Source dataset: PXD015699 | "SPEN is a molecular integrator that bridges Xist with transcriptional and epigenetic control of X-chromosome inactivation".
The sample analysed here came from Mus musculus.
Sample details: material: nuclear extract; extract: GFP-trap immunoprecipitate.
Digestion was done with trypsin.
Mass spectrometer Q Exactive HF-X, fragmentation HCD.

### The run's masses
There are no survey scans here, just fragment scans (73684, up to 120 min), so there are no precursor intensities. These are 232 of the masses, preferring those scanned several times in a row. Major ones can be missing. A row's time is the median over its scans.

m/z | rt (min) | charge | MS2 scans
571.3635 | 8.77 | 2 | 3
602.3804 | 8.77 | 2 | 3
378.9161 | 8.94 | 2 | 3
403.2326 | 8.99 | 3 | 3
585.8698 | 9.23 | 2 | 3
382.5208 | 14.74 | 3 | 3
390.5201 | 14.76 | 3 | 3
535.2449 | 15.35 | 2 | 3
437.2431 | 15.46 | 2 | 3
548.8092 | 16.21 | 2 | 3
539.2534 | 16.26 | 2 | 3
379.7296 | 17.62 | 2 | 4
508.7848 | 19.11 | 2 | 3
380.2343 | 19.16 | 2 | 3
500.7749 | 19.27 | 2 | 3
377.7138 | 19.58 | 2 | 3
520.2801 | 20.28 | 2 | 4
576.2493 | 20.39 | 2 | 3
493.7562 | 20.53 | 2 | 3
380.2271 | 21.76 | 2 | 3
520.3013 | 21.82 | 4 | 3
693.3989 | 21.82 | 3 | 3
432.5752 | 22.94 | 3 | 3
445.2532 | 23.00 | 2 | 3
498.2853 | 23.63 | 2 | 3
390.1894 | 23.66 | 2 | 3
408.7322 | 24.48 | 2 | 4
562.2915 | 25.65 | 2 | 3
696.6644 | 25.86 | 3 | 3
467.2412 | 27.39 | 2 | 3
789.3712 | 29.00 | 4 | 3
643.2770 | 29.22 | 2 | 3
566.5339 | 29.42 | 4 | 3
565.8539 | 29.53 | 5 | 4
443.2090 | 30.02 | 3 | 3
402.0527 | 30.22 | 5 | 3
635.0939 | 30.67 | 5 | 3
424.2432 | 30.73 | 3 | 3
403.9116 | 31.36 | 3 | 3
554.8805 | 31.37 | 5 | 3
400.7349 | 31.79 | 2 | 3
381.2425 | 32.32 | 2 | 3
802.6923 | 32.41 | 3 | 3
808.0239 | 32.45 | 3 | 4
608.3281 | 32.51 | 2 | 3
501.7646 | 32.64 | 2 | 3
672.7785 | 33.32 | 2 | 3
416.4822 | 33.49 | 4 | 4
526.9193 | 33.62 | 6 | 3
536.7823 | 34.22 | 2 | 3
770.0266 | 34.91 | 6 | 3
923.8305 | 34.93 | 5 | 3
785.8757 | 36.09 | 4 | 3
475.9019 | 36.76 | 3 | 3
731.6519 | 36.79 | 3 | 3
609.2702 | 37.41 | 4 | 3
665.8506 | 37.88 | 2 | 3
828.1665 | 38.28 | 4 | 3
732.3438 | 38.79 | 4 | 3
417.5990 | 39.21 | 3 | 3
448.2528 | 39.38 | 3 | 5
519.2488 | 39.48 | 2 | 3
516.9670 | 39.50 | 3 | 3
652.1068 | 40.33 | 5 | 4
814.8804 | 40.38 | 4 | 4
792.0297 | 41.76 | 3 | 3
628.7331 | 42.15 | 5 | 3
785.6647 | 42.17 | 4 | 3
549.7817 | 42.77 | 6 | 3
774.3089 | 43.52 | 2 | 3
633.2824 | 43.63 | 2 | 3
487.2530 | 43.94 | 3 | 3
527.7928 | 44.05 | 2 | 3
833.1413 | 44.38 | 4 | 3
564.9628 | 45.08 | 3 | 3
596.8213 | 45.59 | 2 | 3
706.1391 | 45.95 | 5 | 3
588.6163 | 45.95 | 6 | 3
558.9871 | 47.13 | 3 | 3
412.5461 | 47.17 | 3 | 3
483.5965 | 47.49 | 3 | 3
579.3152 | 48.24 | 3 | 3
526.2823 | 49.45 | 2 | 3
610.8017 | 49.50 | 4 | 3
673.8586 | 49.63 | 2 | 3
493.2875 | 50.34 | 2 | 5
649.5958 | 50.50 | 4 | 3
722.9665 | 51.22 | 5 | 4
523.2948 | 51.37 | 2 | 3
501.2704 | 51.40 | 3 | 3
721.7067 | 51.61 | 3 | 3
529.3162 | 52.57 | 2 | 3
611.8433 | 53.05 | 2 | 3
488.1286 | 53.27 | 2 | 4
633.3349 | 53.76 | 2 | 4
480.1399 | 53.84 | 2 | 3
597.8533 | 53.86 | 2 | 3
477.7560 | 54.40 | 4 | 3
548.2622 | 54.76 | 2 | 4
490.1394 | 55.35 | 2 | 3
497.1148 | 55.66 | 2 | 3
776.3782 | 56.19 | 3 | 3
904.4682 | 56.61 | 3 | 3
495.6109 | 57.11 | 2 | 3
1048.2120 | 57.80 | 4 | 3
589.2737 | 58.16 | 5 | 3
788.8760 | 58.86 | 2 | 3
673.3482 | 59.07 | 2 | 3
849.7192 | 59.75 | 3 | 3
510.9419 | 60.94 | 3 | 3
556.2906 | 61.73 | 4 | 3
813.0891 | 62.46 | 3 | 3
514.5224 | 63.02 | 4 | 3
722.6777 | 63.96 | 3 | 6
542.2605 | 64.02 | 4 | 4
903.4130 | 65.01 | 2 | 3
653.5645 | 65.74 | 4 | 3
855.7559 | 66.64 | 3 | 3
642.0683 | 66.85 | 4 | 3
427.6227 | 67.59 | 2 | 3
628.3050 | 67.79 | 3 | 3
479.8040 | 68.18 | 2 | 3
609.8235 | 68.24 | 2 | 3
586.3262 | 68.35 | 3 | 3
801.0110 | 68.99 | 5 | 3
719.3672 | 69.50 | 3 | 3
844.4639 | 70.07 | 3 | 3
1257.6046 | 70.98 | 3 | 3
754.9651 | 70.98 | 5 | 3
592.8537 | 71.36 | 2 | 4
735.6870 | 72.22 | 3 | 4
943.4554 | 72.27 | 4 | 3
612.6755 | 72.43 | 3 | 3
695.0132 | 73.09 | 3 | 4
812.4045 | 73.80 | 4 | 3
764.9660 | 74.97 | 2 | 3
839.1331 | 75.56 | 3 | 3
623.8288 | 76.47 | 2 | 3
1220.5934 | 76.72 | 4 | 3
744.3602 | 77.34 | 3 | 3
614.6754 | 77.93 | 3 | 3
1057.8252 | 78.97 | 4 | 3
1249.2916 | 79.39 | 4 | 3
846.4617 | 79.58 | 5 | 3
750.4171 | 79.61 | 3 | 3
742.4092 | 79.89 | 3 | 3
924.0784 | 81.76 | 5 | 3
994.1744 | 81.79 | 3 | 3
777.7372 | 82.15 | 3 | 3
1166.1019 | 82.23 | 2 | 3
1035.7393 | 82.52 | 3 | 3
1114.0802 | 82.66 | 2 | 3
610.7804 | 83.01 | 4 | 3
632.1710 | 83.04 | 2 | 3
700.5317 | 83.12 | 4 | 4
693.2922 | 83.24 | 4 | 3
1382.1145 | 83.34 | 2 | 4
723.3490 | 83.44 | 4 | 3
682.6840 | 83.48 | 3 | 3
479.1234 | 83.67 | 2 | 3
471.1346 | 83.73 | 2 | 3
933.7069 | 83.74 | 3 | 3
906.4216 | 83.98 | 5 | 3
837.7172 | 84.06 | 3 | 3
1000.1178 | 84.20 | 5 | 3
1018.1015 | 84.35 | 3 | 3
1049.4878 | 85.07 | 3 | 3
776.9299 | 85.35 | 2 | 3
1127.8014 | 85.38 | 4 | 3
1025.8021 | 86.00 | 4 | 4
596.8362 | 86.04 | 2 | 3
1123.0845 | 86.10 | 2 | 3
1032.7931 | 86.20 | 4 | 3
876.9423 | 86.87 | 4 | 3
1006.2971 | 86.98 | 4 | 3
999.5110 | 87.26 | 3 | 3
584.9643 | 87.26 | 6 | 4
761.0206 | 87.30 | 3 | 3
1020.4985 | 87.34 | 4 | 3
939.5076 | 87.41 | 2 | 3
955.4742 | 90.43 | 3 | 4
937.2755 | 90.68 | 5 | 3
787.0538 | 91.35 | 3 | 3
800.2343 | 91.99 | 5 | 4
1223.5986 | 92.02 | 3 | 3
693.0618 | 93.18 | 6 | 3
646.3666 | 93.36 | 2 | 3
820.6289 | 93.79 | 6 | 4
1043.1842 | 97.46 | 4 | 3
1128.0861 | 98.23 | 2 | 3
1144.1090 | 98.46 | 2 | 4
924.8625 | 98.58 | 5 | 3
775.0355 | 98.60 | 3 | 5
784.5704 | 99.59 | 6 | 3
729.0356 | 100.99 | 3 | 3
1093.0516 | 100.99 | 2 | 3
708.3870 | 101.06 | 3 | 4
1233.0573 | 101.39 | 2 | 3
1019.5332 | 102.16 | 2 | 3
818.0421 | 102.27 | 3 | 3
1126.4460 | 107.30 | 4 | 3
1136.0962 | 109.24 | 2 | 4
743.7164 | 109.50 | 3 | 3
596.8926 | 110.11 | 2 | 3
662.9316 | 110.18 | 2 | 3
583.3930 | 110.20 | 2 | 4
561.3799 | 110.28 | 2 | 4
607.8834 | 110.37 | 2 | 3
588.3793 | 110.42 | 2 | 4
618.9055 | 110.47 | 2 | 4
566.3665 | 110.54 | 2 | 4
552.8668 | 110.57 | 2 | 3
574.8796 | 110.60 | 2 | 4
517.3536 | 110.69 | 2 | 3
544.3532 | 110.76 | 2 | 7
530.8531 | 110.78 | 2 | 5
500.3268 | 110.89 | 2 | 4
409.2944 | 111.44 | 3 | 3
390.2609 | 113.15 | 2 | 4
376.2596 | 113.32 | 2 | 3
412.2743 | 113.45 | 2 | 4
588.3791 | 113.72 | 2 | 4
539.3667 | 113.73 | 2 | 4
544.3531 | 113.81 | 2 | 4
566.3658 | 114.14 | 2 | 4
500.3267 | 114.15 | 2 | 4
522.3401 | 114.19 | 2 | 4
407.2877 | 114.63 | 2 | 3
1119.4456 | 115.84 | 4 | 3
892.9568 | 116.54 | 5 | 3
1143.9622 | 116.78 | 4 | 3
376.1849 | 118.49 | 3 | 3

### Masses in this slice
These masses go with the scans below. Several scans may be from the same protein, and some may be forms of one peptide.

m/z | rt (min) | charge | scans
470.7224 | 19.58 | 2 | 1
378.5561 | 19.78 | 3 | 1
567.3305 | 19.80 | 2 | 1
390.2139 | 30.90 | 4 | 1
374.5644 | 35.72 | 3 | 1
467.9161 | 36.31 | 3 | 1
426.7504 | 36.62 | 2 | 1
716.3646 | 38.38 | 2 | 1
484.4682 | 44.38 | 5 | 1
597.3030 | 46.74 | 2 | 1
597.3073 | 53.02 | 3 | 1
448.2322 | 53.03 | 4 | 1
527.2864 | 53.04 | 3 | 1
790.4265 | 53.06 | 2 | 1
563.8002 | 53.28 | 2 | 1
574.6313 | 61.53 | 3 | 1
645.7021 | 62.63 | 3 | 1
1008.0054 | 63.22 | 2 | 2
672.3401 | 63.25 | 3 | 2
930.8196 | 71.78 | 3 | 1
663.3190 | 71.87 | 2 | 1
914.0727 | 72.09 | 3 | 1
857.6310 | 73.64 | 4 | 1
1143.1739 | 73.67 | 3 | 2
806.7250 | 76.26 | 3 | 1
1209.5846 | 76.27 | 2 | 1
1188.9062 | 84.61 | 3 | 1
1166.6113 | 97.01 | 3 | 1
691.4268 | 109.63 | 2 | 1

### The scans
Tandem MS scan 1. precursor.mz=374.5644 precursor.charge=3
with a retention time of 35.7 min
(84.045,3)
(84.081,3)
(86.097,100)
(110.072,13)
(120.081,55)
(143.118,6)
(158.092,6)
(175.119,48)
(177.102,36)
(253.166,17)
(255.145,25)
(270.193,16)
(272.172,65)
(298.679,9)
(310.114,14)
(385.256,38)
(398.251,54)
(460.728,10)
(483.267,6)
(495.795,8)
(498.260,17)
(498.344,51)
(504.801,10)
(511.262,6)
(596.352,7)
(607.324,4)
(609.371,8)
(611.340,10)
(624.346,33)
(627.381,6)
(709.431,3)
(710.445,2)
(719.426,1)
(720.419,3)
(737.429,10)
Sequences that fit:
1) IRQPEILPR: 99%
Source protein: MORC family CW-type zinc finger protein 3 (Morc3, F7BJB9)
Labelled peaks: 86.097 L/I immonium | 272.172 y(2) | 398.251 b(3) | 498.344 y(4) | 175.119 y(1) | 385.256 y(3) | 624.346 b(5) | 255.145 y(2)-NH3 | 253.166 b(2)-NH3 | 270.193 b(2) | 504.801 y(8)++ | 737.429 b(6) | 609.371 y(5)-H2O | 495.795 y(8)-H2O++ | 596.352 a(5) | 627.381 y(5) | 158.092 y(1)-NH3 | 511.262 internal-RQPE | 607.324 b(5)-NH3 | 709.431 a(6) | 84.045 E-H2O immonium | 719.426 b(6)-H2O

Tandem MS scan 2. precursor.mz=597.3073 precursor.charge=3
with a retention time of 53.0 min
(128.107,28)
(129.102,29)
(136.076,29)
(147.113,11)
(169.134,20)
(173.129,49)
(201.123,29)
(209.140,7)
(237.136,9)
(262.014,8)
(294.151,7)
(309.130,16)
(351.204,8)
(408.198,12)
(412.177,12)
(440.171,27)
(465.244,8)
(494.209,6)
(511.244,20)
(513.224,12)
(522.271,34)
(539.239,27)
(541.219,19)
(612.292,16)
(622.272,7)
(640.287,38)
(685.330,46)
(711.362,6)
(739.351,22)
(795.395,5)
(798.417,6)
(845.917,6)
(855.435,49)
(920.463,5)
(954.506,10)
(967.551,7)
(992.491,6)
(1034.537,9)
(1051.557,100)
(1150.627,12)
Sequences that fit:
1) VTMNGHVPVGLYGNGFK: 99%
Source protein: MORC family CW-type zinc finger protein 3 (Morc3, F7BJB9)
Labelled peaks: 1051.557 y(10) | 855.435 y(8) | 173.129 a(2) | 685.330 y(6) | 640.287 b(6) | 522.271 y(5) | 136.076 Y immonium | 129.102 y(1)-H2O | 201.123 b(2) | 440.171 internal-MNGH | 739.351 b(7) | 612.292 a(6) | 309.130 internal-NGH | 408.198 internal-NGHV | 1150.627 y(11) | 147.113 y(1) | 954.506 y(9) | 1034.537 y(10)-NH3 | 237.136 internal-HV | 351.204 y(3) | 465.244 y(4) | 622.272 b(6)-H2O | 209.140 internal-HV-CO | 845.917 y(16)++ | 992.491 b(10) | 798.417 y(7) | 711.362 b(14)-H2O++ | 795.395 y(15)++

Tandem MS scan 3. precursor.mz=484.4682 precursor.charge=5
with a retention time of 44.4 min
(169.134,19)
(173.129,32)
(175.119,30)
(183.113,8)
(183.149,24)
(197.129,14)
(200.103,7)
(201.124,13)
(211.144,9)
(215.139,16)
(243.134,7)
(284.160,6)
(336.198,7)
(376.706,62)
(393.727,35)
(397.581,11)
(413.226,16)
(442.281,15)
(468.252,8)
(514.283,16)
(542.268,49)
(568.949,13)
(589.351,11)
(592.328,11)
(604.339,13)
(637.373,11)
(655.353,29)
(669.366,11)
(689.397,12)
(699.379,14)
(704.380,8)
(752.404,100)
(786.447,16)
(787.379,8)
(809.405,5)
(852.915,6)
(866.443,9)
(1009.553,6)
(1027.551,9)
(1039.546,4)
Sequences that fit:
1) GVAGLRDGKEVTPVSSIPIETHR: 90%
Source protein: Endoplasmic reticulum transmembrane helix translocase (Atp13a1, Q9EPE9)
Labelled peaks: 752.404 y(6) | 376.706 y(6)++ | 542.268 y(4) | 173.129 internal-VT-CO | 175.119 y(1) | 655.353 y(5) | 183.149 internal-IP-CO | 169.134 internal-PV-CO | 215.139 internal-IE-CO | 413.226 y(3) | 197.129 internal-PV | 201.124 internal-VT | 592.328 b(12)++ | 669.366 b(7) | 211.144 internal-IP | 468.252 y(8)-NH3++ | 183.113 internal-VT-H2O | 243.134 internal-IE | 284.160 internal-PVS | 1039.546 y(9)

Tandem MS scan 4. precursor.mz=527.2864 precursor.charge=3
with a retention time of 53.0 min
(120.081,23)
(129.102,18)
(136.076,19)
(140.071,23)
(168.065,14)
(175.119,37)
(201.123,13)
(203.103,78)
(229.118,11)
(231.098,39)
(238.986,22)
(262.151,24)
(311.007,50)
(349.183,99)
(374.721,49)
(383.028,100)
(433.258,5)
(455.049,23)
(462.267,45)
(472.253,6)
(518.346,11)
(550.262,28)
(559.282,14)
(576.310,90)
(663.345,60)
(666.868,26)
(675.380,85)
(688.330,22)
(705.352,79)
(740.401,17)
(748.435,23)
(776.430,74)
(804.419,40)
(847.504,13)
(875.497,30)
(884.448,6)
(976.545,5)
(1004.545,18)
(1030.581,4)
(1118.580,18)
Sequences that fit:
1) TEYRLIVENLSSR: 99%
Source protein: Serine/arginine-rich splicing factor 6 (Srsf6, Q3TWW8) (or a close relative)
Labelled peaks: 349.183 y(3) | 576.310 y(5) | 675.380 y(11)++ | 705.352 y(6) | 203.103 a(2) | 776.430 b(6) | 663.345 b(5) | 462.267 y(4) | 804.419 y(7) | 231.098 b(2) | 175.119 y(1) | 875.497 b(7) | 550.262 b(4) | 666.868 y(11)-NH3++ | 262.151 y(2) | 748.435 a(6) | 688.330 y(6)-NH3 | 136.076 Y immonium | 1004.545 b(8) | 1118.580 b(9) | 559.282 y(5)-NH3 | 847.504 a(7) | 201.123 internal-LS | 229.118 internal-VE | 976.545 a(8) | 433.258 internal-YRL | 1030.581 y(9)

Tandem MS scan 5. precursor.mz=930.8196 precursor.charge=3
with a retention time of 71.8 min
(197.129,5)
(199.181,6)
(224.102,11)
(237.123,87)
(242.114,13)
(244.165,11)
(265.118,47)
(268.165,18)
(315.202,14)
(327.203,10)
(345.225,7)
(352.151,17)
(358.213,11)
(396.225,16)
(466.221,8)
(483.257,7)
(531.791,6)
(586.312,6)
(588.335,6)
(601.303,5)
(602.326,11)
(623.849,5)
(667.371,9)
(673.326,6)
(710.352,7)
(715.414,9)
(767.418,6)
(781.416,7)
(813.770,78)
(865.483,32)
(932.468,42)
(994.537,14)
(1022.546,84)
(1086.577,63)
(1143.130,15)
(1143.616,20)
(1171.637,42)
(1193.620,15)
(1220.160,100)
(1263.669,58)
Sequences that fit:
1) TYSPGLQGQEPVRIASVEYLQEVAR: 99%
Source protein: E3 ubiquitin-protein ligase RNF213 (Rnf213, E9Q555)
Labelled peaks: 1220.160 y(22)++ | 237.123 a(2) | 1022.546 y(18)++ | 813.770 y(22)+++ | 1086.577 y(19)++ | 1263.669 y(23)++ | 265.118 b(2) | 1171.637 y(21)++ | 865.483 y(15)++ | 268.165 internal-PGL | 352.151 b(3) | 396.225 internal-PGLQ | 1193.620 y(10) | 1143.130 y(20)++ | 242.114 internal-SPG | 602.326 y(5) | 358.213 y(6)++ | 224.102 internal-SPG-H2O | 715.414 y(6) | 345.225 y(3) | 767.418 y(13)++ | 197.129 internal-PV | 601.303 b(6)-H2O

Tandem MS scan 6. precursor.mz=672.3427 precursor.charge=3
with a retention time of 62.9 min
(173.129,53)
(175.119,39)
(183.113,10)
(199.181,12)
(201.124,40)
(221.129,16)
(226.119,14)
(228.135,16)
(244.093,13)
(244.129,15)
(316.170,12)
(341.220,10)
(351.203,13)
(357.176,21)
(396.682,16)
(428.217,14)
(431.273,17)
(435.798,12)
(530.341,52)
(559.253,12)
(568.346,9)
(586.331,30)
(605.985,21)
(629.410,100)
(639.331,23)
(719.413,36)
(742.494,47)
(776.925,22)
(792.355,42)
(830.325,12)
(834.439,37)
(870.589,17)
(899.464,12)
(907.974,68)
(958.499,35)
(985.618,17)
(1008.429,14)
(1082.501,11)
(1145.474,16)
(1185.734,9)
Sequences that fit:
1) IINLNLASPASEPENSSMK: 60%
2) another sequence or form: 40%
Source protein: MORC family CW-type zinc finger protein 3 (Morc3, F7BJB9), if the peptide is right
Labelled peaks: 792.355 y(7) | 396.682 y(7)++ | 1008.429 y(9) | 199.181 a(2) | 341.220 b(3) | 568.346 b(5)

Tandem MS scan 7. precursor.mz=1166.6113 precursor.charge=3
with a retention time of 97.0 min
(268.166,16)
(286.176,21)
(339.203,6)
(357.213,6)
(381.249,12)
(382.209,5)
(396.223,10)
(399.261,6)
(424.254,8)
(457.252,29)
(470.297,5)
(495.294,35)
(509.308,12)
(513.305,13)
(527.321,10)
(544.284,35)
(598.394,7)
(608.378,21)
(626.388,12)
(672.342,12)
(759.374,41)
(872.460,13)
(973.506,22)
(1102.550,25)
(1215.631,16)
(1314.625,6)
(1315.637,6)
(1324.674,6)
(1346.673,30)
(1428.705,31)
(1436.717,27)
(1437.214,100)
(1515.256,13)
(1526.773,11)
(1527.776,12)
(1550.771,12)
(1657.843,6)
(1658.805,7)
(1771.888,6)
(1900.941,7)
Sequences that fit: not identified

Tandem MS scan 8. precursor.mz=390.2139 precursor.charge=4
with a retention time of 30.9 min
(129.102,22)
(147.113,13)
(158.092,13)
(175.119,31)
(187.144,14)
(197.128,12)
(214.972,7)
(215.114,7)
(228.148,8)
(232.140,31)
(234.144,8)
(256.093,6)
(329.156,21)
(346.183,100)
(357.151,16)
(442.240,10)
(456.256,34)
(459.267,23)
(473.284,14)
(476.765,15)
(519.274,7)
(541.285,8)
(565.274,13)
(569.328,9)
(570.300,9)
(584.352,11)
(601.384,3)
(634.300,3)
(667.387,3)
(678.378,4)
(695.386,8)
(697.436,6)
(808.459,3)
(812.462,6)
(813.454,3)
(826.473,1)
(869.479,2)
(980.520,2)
Sequences that fit:
1) RALDKLDGTEINGR: 99%
Source protein: Serine/arginine-rich splicing factor 6 (Srsf6, Q3TWW8)
Labelled peaks: 346.183 y(3) | 456.256 b(4) | 232.140 y(2) | 175.119 y(1) | 459.267 y(4) | 329.156 y(3)-NH3 | 476.765 b(9)-H2O++ | 158.092 y(1)-NH3 | 584.352 b(5) | 442.240 y(4)-NH3 | 570.300 y(5)-H2O | 228.148 b(2) | 541.285 b(10)-H2O++ | 215.114 y(2)-NH3 | 697.436 b(6) | 812.462 b(7) | 869.479 b(8)

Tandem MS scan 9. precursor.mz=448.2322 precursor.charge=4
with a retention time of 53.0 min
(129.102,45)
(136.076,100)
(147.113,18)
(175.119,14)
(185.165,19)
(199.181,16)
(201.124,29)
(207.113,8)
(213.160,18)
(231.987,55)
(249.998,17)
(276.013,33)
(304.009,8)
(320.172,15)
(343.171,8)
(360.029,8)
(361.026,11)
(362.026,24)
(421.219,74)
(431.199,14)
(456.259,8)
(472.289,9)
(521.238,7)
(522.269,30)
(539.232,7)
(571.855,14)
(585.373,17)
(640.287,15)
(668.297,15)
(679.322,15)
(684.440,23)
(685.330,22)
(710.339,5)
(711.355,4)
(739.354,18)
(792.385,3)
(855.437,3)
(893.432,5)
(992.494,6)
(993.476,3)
Same neutral mass as scan 2, at another charge and at about the same time. Shared peaks include scan 2's b(2), b(6), b(7), b(10), y(1), y(5), y(6) and y(8).
Sequences that fit:
1) VTMNGHVPVGLYGNGFK: 99%
Source protein: MORC family CW-type zinc finger protein 3 (Morc3, F7BJB9)
Labelled peaks: 136.076 Y immonium | 129.102 y(1)-H2O | 522.269 y(5) | 201.124 b(2) | 685.330 y(6) | 147.113 y(1) | 739.354 b(7) | 640.287 b(6) | 668.297 y(6)-NH3 | 343.171 y(6)++ | 992.494 b(10) | 711.355 b(14)-H2O++ | 855.437 y(8)

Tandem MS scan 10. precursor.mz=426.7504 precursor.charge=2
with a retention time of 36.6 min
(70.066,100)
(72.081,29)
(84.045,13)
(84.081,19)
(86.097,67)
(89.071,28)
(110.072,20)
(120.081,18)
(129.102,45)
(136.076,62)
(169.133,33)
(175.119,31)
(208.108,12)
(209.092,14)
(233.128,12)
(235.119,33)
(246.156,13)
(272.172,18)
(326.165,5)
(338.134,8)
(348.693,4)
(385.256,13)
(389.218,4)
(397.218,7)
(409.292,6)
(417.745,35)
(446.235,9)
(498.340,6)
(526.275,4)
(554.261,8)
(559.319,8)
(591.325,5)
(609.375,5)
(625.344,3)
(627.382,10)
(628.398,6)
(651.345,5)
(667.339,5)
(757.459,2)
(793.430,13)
Compared with scan 1, this peptide measures about 269.19 Da lighter. Recurring here: that scan's y(1), y(2), y(3), y(4) and y(5).
Sequences that fit:
1) QPEILPR: 99%
Source protein: MORC family CW-type zinc finger protein 3 (Morc3, F7BJB9)
Labelled peaks: 70.066 P immonium | 86.097 L/I immonium | 417.745 prec-H2O++ | 175.119 y(1) | 272.172 y(2) | 209.092 b(2)-NH3 | 385.256 y(3) | 84.045 E-H2O immonium | 208.108 b(2)-H2O | 627.382 y(5) | 338.134 b(3)-NH3 | 498.340 y(4) | 609.375 y(5)-H2O

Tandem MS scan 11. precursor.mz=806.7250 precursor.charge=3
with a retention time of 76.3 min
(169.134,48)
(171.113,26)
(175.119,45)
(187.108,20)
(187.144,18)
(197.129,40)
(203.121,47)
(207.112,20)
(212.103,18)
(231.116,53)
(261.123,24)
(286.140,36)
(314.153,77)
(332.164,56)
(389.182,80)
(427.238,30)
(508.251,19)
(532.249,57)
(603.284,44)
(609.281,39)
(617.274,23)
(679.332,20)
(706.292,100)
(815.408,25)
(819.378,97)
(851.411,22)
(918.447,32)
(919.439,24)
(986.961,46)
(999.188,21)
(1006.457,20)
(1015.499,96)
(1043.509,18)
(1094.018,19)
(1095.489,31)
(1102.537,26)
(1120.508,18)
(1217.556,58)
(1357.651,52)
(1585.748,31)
Sequences that fit:
1) VMTIPYQPMPASSPVICAGGQDR: 99%
Source protein: Poly(rC)-binding protein 1 (Pcbp1, P60335)
Labelled peaks: 706.292 y(7) | 819.378 y(8) | 1015.499 y(10) | 389.182 internal-PYQ | 314.153 b(3)-H2O | 532.249 y(5) | 332.164 b(3) | 231.116 b(2) | 1357.651 y(14) | 169.134 internal-PV-CO | 203.121 a(2) | 175.119 y(1) | 603.284 y(6) | 197.129 internal-PV | 918.447 y(9) | 1585.748 y(16) | 427.238 b(4)-H2O | 1102.537 y(11) | 815.408 b(7)-H2O | 261.123 internal-PY | 617.274 internal-PYQPM | 679.332 y(14)++ | 508.251 y(10)++ | 1043.509 b(9)-H2O

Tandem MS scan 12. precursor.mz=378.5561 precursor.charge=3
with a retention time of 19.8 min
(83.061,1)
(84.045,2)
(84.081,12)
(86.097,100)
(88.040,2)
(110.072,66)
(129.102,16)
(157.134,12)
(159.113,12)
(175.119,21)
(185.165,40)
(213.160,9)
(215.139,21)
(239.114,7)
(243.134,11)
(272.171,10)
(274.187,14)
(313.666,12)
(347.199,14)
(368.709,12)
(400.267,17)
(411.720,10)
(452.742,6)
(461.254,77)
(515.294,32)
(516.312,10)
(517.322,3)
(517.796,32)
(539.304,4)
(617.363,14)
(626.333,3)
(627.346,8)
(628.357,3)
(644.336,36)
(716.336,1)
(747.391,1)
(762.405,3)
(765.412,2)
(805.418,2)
Sequences that fit:
1) VIVEHARGPR: 99%
Source protein: Serine/arginine-rich splicing factor 6 (Srsf6, Q3TWW8) (or a close relative)
Labelled peaks: 86.097 L/I immonium | 461.254 y(8)++ | 110.072 H immonium | 185.165 a(2) | 517.796 y(9)++ | 175.119 y(1) | 347.199 y(6)++ | 272.171 y(2) | 411.720 y(7)++ | 213.160 b(2) | 452.742 y(8)-NH3++ | 539.304 y(5)-NH3 | 84.045 E-H2O immonium

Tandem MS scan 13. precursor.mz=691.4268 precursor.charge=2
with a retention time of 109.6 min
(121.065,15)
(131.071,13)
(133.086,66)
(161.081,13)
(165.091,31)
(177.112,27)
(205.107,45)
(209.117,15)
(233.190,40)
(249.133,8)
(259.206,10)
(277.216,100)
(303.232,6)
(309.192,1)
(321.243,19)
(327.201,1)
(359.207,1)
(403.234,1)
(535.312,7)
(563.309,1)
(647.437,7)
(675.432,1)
Sequences that fit: unidentified

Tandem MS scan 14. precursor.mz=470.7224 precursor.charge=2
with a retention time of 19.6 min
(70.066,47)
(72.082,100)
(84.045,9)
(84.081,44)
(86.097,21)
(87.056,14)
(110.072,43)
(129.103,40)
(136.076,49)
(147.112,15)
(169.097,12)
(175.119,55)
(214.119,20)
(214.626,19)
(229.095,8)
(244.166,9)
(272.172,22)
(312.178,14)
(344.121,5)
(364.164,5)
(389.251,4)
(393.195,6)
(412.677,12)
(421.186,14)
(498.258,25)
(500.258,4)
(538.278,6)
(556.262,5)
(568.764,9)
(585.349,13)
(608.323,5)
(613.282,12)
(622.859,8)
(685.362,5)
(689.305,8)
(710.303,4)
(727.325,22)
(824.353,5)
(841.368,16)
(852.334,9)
Sequences that fit:
1) VNNDWHR: 99%
Source protein: E3 ubiquitin-protein ligase RNF213 (Rnf213, E9Q555)
Labelled peaks: 72.082 V immonium | 175.119 y(1) | 110.072 H immonium | 498.258 y(3) | 727.325 y(5) | 214.119 b(2) | 841.368 y(6) | 87.056 N immonium | 421.186 y(6)++ | 312.178 y(2) | 613.282 y(4) | 412.677 y(6)-NH3++ | 229.095 internal-NN | 824.353 y(6)-NH3 | 344.121 internal-NND | 364.164 y(5)++ | 710.303 y(5)-NH3

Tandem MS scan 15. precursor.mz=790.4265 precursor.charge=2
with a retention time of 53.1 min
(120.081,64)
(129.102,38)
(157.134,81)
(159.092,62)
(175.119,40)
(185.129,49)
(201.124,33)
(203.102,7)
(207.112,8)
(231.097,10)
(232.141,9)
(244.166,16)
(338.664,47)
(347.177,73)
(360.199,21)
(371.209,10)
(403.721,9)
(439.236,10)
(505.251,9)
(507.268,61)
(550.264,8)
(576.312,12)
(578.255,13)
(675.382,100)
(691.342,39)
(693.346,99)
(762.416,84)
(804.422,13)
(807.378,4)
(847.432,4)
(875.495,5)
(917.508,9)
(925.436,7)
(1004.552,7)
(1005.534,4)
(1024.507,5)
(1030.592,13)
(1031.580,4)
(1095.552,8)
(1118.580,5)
Same neutral mass as scan 4, at another charge and at about the same time. Recurring here: that scan's b(7), b(8), b(9), y(1), y(5), y(7), y(9) and y(11)++.
Sequences that fit:
1) TEYRLIVENLSSR: 99%
Source protein: Serine/arginine-rich splicing factor 6 (Srsf6, Q3TWW8) (or a close relative)
Labelled peaks: 675.382 y(11)++ | 175.119 y(1) | 804.422 y(7) | 1030.592 y(9) | 576.312 y(5) | 231.097 b(2) | 917.508 y(8) | 550.264 b(4) | 1004.552 b(8) | 203.102 a(2) | 1118.580 b(9) | 875.495 b(7)

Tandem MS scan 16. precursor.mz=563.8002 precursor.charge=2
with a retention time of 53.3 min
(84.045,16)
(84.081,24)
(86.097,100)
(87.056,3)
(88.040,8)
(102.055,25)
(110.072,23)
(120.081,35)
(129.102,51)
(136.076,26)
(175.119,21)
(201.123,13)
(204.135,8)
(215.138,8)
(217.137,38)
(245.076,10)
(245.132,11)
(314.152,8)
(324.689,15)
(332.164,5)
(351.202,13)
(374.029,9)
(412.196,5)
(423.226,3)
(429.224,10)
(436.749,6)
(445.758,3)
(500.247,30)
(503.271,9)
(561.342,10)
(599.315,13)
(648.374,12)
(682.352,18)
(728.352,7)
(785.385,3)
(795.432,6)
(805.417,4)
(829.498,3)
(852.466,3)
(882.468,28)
Sequences that fit:
1) MLSISSAYVR: 90%
Source protein: E3 ubiquitin-protein ligase RNF213 (Rnf213, E9Q555)
Labelled peaks: 86.097 L/I immonium | 217.137 a(2) | 882.468 y(8) | 136.076 Y immonium | 175.119 y(1) | 682.352 y(6) | 201.123 internal-LS | 245.132 b(2) | 314.152 b(3)-H2O | 795.432 y(7) | 332.164 b(3)

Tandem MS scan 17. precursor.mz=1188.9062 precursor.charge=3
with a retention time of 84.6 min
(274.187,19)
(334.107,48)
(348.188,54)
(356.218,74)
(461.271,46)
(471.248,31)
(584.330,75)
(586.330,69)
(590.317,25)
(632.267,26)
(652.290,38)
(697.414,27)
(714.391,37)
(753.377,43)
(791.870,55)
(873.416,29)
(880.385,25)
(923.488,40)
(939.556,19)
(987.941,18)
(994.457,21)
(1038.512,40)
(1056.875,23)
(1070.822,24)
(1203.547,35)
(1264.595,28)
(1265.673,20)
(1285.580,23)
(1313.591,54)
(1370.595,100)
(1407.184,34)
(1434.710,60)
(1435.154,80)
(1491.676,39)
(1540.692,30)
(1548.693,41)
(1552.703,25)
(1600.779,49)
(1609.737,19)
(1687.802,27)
Sequences that fit:
1) LLEIDLKNGYGFVEFEDSRDADDAVYELNSK: 90%
Source protein: Serine/arginine-rich splicing factor 6 (Srsf6, Q3TWW8)
Labelled peaks: 1370.595 y(24)++ | 584.330 b(5) | 356.218 b(3) | 791.870 y(14)++ | 348.188 y(3) | 1313.591 y(23)++ | 1600.779 b(28)-NH3++ | 461.271 y(4) | 753.377 y(6) | 1548.693 y(27)++ | 923.488 y(8) | 1038.512 y(9) | 1203.547 y(21)++ | 471.248 internal-LEID | 697.414 b(6) | 590.317 y(5) | 1552.703 b(27)++ | 939.556 b(8)

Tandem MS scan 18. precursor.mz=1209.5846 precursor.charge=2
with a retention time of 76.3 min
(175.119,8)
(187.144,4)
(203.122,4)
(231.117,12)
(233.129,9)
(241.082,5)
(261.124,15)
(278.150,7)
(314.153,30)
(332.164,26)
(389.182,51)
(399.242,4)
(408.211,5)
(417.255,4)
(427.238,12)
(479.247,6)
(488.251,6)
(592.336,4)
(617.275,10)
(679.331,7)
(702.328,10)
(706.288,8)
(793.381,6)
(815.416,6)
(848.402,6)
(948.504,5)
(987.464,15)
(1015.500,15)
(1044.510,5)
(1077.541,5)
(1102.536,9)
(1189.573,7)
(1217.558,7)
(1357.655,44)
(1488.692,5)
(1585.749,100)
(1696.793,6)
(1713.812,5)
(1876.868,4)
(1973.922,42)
Same neutral mass as scan 11, in a different charge state and at about the same time. The peaks in common include that scan's b(3), y(1), y(7), y(10), y(11), y(14), y(14)++ and y(16).
Sequences that fit:
1) VMTIPYQPMPASSPVICAGGQDR: 99%
Source protein: Poly(rC)-binding protein 1 (Pcbp1, P60335)
Labelled peaks: 1585.749 y(16) | 389.182 internal-PYQ | 1357.655 y(14) | 1973.922 y(19) | 314.153 b(3)-H2O | 332.164 b(3) | 1015.500 y(10) | 261.124 internal-PY | 987.464 y(19)++ | 231.117 b(2) | 427.238 b(4)-H2O | 617.275 internal-PYQPM | 233.129 internal-PY-CO | 1102.536 y(11) | 175.119 y(1) | 706.288 y(7) | 1189.573 y(12) | 679.331 y(14)++ | 793.381 y(16)++ | 815.416 b(7)-H2O | 848.402 y(17)-H2O++ | 1696.793 y(17)-NH3 | 1488.692 y(15) | 1713.812 y(17) | 203.122 a(2) | 1876.868 y(18)

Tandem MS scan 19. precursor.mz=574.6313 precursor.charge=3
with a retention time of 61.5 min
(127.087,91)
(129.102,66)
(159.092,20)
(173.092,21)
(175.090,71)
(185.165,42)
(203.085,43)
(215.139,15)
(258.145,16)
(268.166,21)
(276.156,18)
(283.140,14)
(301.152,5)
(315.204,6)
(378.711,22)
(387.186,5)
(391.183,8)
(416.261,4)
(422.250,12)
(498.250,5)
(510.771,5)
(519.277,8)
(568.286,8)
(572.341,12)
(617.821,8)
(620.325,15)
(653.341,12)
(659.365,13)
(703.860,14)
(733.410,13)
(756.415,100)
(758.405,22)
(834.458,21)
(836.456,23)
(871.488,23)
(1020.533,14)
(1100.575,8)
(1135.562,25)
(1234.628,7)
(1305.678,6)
Sequences that fit:
1) AMLTAVDWTLTKDEK: 99%
Source protein: Endoplasmic reticulum transmembrane helix translocase (Atp13a1, Q9EPE9)
Labelled peaks: 175.090 a(2) | 129.102 y(1)-H2O | 203.085 b(2) | 1135.562 y(9) | 834.458 y(7) | 159.092 W immonium | 276.156 y(2) | 258.145 y(2)-H2O | 620.325 y(5) | 1020.533 y(8) | 703.860 y(12)++ | 733.410 y(6) | 653.341 y(11)++ | 568.286 y(9)++ | 617.821 y(10)++ | 391.183 y(3) | 519.277 y(4) | 1234.628 y(10) | 1305.678 y(11) | 387.186 internal-TAVD | 510.771 y(8)++

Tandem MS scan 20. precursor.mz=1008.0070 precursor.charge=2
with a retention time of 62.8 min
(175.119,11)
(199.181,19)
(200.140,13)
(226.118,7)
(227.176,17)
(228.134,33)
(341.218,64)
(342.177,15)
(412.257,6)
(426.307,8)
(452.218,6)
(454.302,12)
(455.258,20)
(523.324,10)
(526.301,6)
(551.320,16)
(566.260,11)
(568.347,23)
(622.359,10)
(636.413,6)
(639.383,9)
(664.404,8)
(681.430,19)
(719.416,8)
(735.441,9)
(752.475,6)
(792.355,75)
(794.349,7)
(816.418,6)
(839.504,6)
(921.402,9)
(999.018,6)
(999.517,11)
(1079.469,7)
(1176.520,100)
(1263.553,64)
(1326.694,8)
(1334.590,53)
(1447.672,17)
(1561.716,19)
Sequences that fit:
1) IINLNLASPASEPENSSMK: 99%
Source protein: MORC family CW-type zinc finger protein 3 (Morc3, F7BJB9)
Labelled peaks: 1176.520 y(11) | 792.355 y(7) | 341.218 b(3) | 1263.553 y(12) | 1334.590 y(13) | 228.134 internal-IN | 568.347 b(5) | 1561.716 y(15) | 681.430 b(6) | 199.181 a(2) | 1447.672 y(14) | 227.176 b(2) | 551.320 b(5)-NH3 | 342.177 internal-NLN | 200.140 internal-IN-CO | 454.302 b(4) | 566.260 y(5) | 921.402 y(8) | 735.441 b(7)-NH3 | 426.307 a(4) | 664.404 b(6)-NH3 | 1079.469 y(10) | 452.218 y(4) | 412.257 internal-LNLA | 839.504 b(8)

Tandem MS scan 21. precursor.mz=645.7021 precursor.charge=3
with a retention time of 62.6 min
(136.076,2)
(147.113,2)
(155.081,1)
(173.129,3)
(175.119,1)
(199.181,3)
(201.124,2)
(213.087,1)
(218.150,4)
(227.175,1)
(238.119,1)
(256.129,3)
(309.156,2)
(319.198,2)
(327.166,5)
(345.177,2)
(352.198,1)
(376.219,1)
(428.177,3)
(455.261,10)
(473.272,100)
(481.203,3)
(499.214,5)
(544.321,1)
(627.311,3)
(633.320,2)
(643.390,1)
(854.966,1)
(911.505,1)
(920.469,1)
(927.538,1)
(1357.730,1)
Sequences that fit:
1) ILTIHPQVLSSLSQAAEK: 90%
Source protein: E3 ubiquitin-protein ligase RNF213 (Rnf213, E9Q555)
Labelled peaks: 199.181 a(2) | 633.320 y(6) | 147.113 y(1) | 920.469 y(9) | 854.966 y(16)++ | 227.175 b(2) | 1357.730 y(13) | 911.505 y(17)++

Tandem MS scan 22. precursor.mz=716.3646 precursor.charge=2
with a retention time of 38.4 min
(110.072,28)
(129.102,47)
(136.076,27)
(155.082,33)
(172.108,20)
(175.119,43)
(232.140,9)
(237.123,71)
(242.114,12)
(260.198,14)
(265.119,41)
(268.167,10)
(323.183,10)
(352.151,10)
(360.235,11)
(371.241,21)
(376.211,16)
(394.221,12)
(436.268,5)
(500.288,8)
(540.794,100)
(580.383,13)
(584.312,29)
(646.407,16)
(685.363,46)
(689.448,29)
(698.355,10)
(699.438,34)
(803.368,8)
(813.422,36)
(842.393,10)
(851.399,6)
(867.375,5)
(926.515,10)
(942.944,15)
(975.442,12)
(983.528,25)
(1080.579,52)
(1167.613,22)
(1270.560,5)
Against scan 5, this peptide measures about 1358.72 Da lighter. The peaks in common include that scan's b(2) and b(3). Shifted by that mass, divided by the ion's charge: that scan's y(22)++ to 540.794 (y(10)++ here), y(23)++ to 584.312 (y(11)++ here).
Sequences that fit:
1) TYSPGLQGQEPVR: 99%
Source protein: E3 ubiquitin-protein ligase RNF213 (Rnf213, E9Q555)
Labelled peaks: 540.794 y(10)++ | 237.123 a(2) | 1080.579 y(10) | 685.363 y(6) | 175.119 y(1) | 265.119 b(2) | 813.422 y(7) | 155.082 internal-PG | 584.312 y(11)++ | 136.076 Y immonium | 983.528 y(9) | 1167.613 y(11) | 371.241 y(3) | 242.114 internal-SPG | 352.151 b(3) | 926.515 y(8) | 268.167 internal-PGL | 500.288 y(4)

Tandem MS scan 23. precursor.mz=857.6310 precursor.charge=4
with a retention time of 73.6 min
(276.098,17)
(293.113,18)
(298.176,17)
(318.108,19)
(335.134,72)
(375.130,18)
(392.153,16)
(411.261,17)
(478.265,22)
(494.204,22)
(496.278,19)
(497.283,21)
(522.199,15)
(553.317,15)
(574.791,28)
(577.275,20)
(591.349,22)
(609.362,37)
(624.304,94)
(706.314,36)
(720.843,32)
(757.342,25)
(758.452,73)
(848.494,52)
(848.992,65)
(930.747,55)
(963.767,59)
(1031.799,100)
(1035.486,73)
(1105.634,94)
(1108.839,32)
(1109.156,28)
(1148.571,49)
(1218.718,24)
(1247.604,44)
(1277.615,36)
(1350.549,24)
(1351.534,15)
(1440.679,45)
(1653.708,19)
Sequences that fit:
1) NGYGFVEFEDSRDADDAVYELNSKELCGER: 90%
Source protein: Serine/arginine-rich splicing factor 6 (Srsf6, Q3TWW8)
Labelled peaks: 1031.799 y(27)+++ | 1035.486 y(9) | 335.134 b(3) | 963.767 y(25)+++ | 930.747 y(24)+++ | 1148.571 y(10) | 1440.679 y(12) | 1277.615 y(11) | 706.314 y(6) | 720.843 y(12)++ | 574.791 y(10)++ | 757.342 y(20)+++ | 577.275 y(5) | 318.108 b(3)-NH3 | 293.113 internal-YE | 375.130 b(4)-NH3 | 392.153 b(4) | 522.199 b(5)-NH3

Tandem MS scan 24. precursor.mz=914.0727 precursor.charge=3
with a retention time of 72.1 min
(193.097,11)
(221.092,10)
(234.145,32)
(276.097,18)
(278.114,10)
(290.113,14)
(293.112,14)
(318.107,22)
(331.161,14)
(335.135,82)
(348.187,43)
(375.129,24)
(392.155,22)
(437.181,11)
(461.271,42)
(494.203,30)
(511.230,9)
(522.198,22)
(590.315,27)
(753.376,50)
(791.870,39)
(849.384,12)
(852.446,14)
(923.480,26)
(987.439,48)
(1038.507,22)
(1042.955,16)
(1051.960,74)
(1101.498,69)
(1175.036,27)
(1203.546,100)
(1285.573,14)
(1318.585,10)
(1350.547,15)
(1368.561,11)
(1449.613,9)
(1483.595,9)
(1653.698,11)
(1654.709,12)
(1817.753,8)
Compared with scan 23, this peptide measures about 687.30 Da lighter. Shared peaks include that scan's b(3) and b(4). Shifted by that mass: that scan's y(9) to 348.187 (y(3) here), y(10) to 461.271 (y(4) here), y(11) to 590.315 (y(5) here), y(12) to 753.376 (y(6) here).
Sequences that fit:
1) NGYGFVEFEDSRDADDAVYELNSK: 99%
Source protein: Serine/arginine-rich splicing factor 6 (Srsf6, Q3TWW8)
Labelled peaks: 1203.546 y(21)++ | 335.135 b(3) | 1051.960 y(18)++ | 1101.498 y(19)++ | 753.376 y(6) | 987.439 y(17)++ | 348.187 y(3) | 461.271 y(4) | 791.870 y(14)++ | 234.145 y(2) | 590.315 y(5) | 1175.036 y(20)++ | 923.480 y(8) | 375.129 b(4)-NH3 | 522.198 b(5)-NH3 | 1038.507 y(9) | 392.155 b(4) | 318.107 b(3)-NH3 | 1042.955 y(18)-H2O++ | 331.161 y(3)-NH3 | 293.112 internal-YE | 852.446 y(7) | 849.384 y(15)++ | 193.097 internal-GY-CO | 221.092 internal-GY | 278.114 internal-GYG

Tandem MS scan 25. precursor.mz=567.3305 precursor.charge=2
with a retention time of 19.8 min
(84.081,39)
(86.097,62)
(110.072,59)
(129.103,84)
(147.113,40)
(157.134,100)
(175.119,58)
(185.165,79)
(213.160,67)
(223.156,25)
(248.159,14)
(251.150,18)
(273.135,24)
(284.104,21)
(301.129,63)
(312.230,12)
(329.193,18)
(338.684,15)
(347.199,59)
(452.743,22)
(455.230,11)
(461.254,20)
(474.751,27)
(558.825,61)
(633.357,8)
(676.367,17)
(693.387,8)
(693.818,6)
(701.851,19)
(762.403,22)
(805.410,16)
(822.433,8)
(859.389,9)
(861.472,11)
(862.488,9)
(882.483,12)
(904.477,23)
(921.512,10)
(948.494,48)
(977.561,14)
Same neutral mass as scan 12, in a different charge state and at about the same time. Shared peaks include that scan's b(2), y(1), y(6)++ and y(8)++.
Sequences that fit:
1) VIVEHARGPR: 99%
Source protein: Serine/arginine-rich splicing factor 6 (Srsf6, Q3TWW8) (or a close relative)
Labelled peaks: 185.165 a(2) | 213.160 b(2) | 86.097 L/I immonium | 110.072 H immonium | 347.199 y(6)++ | 175.119 y(1) | 904.477 y(8)-NH3 | 452.743 y(8)-NH3++ | 461.254 y(8)++ | 329.193 y(3) | 676.367 y(6)-NH3 | 805.410 y(7)-NH3 | 338.684 y(6)-NH3++ | 312.230 b(3) | 862.488 b(8) | 693.387 y(6) | 822.433 y(7)

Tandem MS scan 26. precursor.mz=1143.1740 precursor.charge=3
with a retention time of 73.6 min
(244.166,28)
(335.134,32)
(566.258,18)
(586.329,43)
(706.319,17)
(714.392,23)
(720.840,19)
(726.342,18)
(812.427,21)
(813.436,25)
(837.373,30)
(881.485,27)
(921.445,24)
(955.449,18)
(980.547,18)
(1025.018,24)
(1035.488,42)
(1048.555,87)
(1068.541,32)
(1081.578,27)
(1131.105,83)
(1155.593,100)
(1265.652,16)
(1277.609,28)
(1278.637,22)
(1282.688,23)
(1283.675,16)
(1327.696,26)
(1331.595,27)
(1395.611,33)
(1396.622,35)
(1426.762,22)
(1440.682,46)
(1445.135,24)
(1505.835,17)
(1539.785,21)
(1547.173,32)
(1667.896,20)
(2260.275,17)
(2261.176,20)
Same neutral mass as scan 23, at another charge and at about the same time. Recurring here: scan 23's b(3), y(6), y(9), y(11), y(12) and y(12)++.
Sequences that fit:
1) NGYGFVEFEDSRDADDAVYELNSKELCGER: 90%
Source protein: Serine/arginine-rich splicing factor 6 (Srsf6, Q3TWW8)
Labelled peaks: 1440.682 y(12) | 1035.488 y(9) | 1395.611 y(24)++ | 1547.173 y(27)++ | 335.134 b(3) | 1277.609 y(11) | 1445.135 y(25)++ | 921.445 y(8) | 720.840 y(12)++ | 706.319 y(6)

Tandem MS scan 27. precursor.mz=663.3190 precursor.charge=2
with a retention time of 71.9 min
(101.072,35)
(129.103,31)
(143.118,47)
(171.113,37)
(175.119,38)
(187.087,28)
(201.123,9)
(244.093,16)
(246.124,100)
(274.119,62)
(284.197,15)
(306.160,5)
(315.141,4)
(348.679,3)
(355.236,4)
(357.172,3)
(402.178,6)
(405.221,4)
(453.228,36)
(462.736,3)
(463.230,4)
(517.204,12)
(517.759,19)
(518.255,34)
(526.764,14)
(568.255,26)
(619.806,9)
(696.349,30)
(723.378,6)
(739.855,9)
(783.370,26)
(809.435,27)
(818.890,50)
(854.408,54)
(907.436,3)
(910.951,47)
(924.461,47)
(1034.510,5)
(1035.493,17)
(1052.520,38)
Sequences that fit:
1) SWQDLKDFMR: 99%
Source protein: Serine/arginine-rich splicing factor 6 (Srsf6, Q3TWW8) (or a close relative)
Labelled peaks: 246.124 a(2) | 274.119 b(2) | 924.461 y(7) | 175.119 y(1) | 1052.520 y(8) | 453.228 y(3) | 101.072 Q immonium | 518.255 y(8)-NH3++ | 696.349 y(5) | 809.435 y(6) | 568.255 y(4) | 517.759 y(8)-H2O++ | 1035.493 y(8)-NH3 | 244.093 internal-QD | 526.764 y(8)++ | 517.204 b(4) | 619.806 y(9)++ | 402.178 b(3) | 306.160 y(2) | 1034.510 y(8)-H2O | 405.221 y(6)++ | 462.736 y(7)++ | 348.679 y(5)++ | 907.436 y(7)-NH3

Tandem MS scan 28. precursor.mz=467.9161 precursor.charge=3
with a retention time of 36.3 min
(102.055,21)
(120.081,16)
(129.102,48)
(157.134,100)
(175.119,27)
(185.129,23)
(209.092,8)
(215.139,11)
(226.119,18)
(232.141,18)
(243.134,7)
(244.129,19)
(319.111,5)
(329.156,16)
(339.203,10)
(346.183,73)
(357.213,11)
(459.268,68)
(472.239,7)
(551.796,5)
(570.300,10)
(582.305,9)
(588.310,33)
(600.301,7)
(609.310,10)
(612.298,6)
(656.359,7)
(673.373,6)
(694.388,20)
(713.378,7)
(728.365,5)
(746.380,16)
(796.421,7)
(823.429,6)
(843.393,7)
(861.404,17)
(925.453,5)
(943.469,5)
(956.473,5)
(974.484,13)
Compared with scan 8, this peptide measures about 156.10 Da lighter. The peaks in common include scan 8's y(1), y(2), y(3) and y(4). Shifted by that mass: scan 8's b(7) to 656.359 (b(6) here), b(8) to 713.378 (b(7) here).
Sequences that fit:
1) ALDKLDGTEINGR: 99%
Source protein: Serine/arginine-rich splicing factor 6 (Srsf6, Q3TWW8)
Labelled peaks: 157.134 a(2) | 346.183 y(3) | 459.268 y(4) | 588.310 y(5) | 175.119 y(1) | 185.129 b(2) | 102.055 E immonium | 244.129 internal-DK | 232.141 y(2) | 861.404 y(8) | 746.380 y(7) | 329.156 y(3)-NH3 | 974.484 y(9) | 357.213 internal-LDK | 215.139 internal-EI-CO | 570.300 y(5)-H2O | 609.310 y(11)++ | 843.393 y(8)-H2O | 472.239 b(9)++ | 243.134 internal-EI | 656.359 b(6) | 796.421 b(8)-H2O | 713.378 b(7) | 600.301 y(11)-H2O++ | 925.453 b(9)-H2O | 956.473 y(9)-H2O | 728.365 y(7)-H2O | 551.796 y(10)++ | 943.469 b(9)

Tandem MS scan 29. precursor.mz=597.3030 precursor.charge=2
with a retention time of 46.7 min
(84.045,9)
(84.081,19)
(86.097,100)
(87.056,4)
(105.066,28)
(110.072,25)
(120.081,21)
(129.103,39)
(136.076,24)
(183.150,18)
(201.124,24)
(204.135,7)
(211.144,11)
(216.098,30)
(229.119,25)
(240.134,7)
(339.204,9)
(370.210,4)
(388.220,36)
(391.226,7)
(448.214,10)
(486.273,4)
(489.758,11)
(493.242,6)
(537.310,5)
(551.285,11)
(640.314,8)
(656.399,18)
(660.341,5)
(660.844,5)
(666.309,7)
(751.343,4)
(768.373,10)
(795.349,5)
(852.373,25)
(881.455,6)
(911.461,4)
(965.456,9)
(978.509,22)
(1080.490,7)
Sequences that fit:
1) SQPLQFMQSK: 99%
Source protein: E3 ubiquitin-protein ligase RNF213 (Rnf213, E9Q555)
Labelled peaks: 86.097 L/I immonium | 129.103 y(1)-H2O | 216.098 b(2) | 978.509 y(8) | 120.081 F immonium | 84.081 K-NH3 immonium | 489.758 y(8)++ | 768.373 y(6) | 84.045 Q-NH3 immonium | 339.204 internal-QPL | 640.314 y(5) | 881.455 y(7) | 493.242 y(4) | 751.343 y(6)-NH3 | 486.273 internal-PLQF
Probably co-isolated: LDLGEDYPSGK (2+, m/z 597.29): 204.135 y(2) | 229.119 b(2) | 388.220 y(4) | 551.285 y(5) | 666.309 y(6) | 795.349 y(7) | 852.373 y(8) | 965.456 y(9) | 1080.490 y(10)

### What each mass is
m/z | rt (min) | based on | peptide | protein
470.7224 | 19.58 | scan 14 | VNNDWHR | Rnf213
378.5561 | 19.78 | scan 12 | VIVEHARGPR | Srsf6 (or a close relative)
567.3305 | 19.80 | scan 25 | VIVEHARGPR | Srsf6 (or a close relative)
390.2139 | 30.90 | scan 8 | RALDKLDGTEINGR | Srsf6
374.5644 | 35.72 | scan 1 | IRQPEILPR | Morc3
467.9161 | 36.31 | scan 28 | ALDKLDGTEINGR | Srsf6
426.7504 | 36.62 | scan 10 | QPEILPR | Morc3
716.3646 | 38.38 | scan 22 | TYSPGLQGQEPVR | Rnf213
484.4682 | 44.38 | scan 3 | GVAGLRDGKEVTPVSSIPIETHR | Atp13a1
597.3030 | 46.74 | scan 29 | SQPLQFMQSK | Rnf213
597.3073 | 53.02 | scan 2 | VTMNGHVPVGLYGNGFK | Morc3
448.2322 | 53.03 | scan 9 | VTMNGHVPVGLYGNGFK | Morc3
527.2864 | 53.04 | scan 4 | TEYRLIVENLSSR | Srsf6 (or a close relative)
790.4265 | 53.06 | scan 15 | TEYRLIVENLSSR | Srsf6 (or a close relative)
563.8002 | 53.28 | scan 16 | MLSISSAYVR | Rnf213
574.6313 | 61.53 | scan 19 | AMLTAVDWTLTKDEK | Atp13a1
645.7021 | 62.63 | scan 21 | ILTIHPQVLSSLSQAAEK | Rnf213
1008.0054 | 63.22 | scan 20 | IINLNLASPASEPENSSMK | Morc3
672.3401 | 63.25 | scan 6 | IINLNLASPASEPENSSMK (uncertain) | Morc3, if the peptide is right
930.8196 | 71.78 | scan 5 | TYSPGLQGQEPVRIASVEYLQEVAR | Rnf213
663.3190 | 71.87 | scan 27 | SWQDLKDFMR | Srsf6 (or a close relative)
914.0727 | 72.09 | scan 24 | NGYGFVEFEDSRDADDAVYELNSK | Srsf6
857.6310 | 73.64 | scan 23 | NGYGFVEFEDSRDADDAVYELNSKELCGER | Srsf6
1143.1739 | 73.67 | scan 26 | NGYGFVEFEDSRDADDAVYELNSKELCGER | Srsf6
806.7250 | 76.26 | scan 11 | VMTIPYQPMPASSPVICAGGQDR | Pcbp1
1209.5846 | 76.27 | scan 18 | VMTIPYQPMPASSPVICAGGQDR | Pcbp1
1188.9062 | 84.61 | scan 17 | LLEIDLKNGYGFVEFEDSRDADDAVYELNSK | Srsf6
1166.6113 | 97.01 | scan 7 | unassigned | -
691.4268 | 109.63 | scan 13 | unassigned | -

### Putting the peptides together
- Scans 1, 2, 9, 10 and 20: 4 peptides of MORC family CW-type zinc finger protein 3 (Morc3, F7BJB9). These scans cover residues 89-105, 476-484 and 527-545 of its 942 residues. Scan 6 may belong here too.
- Scans 3 and 19: 2 peptides of Endoplasmic reticulum transmembrane helix translocase (Atp13a1, Q9EPE9). These scans cover residues 544-566 and 590-604 of its 1200 residues.
- Scans 4, 8, 12, 15, 17, 23, 24, 25, 26, 27 and 28: 8 peptides of Serine/arginine-rich splicing factor 6 (Srsf6, Q3TWW8). These scans cover residues 28-74, 108-120, 122-131 and 161-174 of its 339 residues. 3 of the peptides could also come from a close relative.
- Scans 5, 14, 16, 21, 22 and 29: 6 peptides of E3 ubiquitin-protein ligase RNF213 (Rnf213, E9Q555). These scans cover residues 711-720, 893-902, 3781-3798, 4156-4180 and 4219-4225 of its 5148 residues.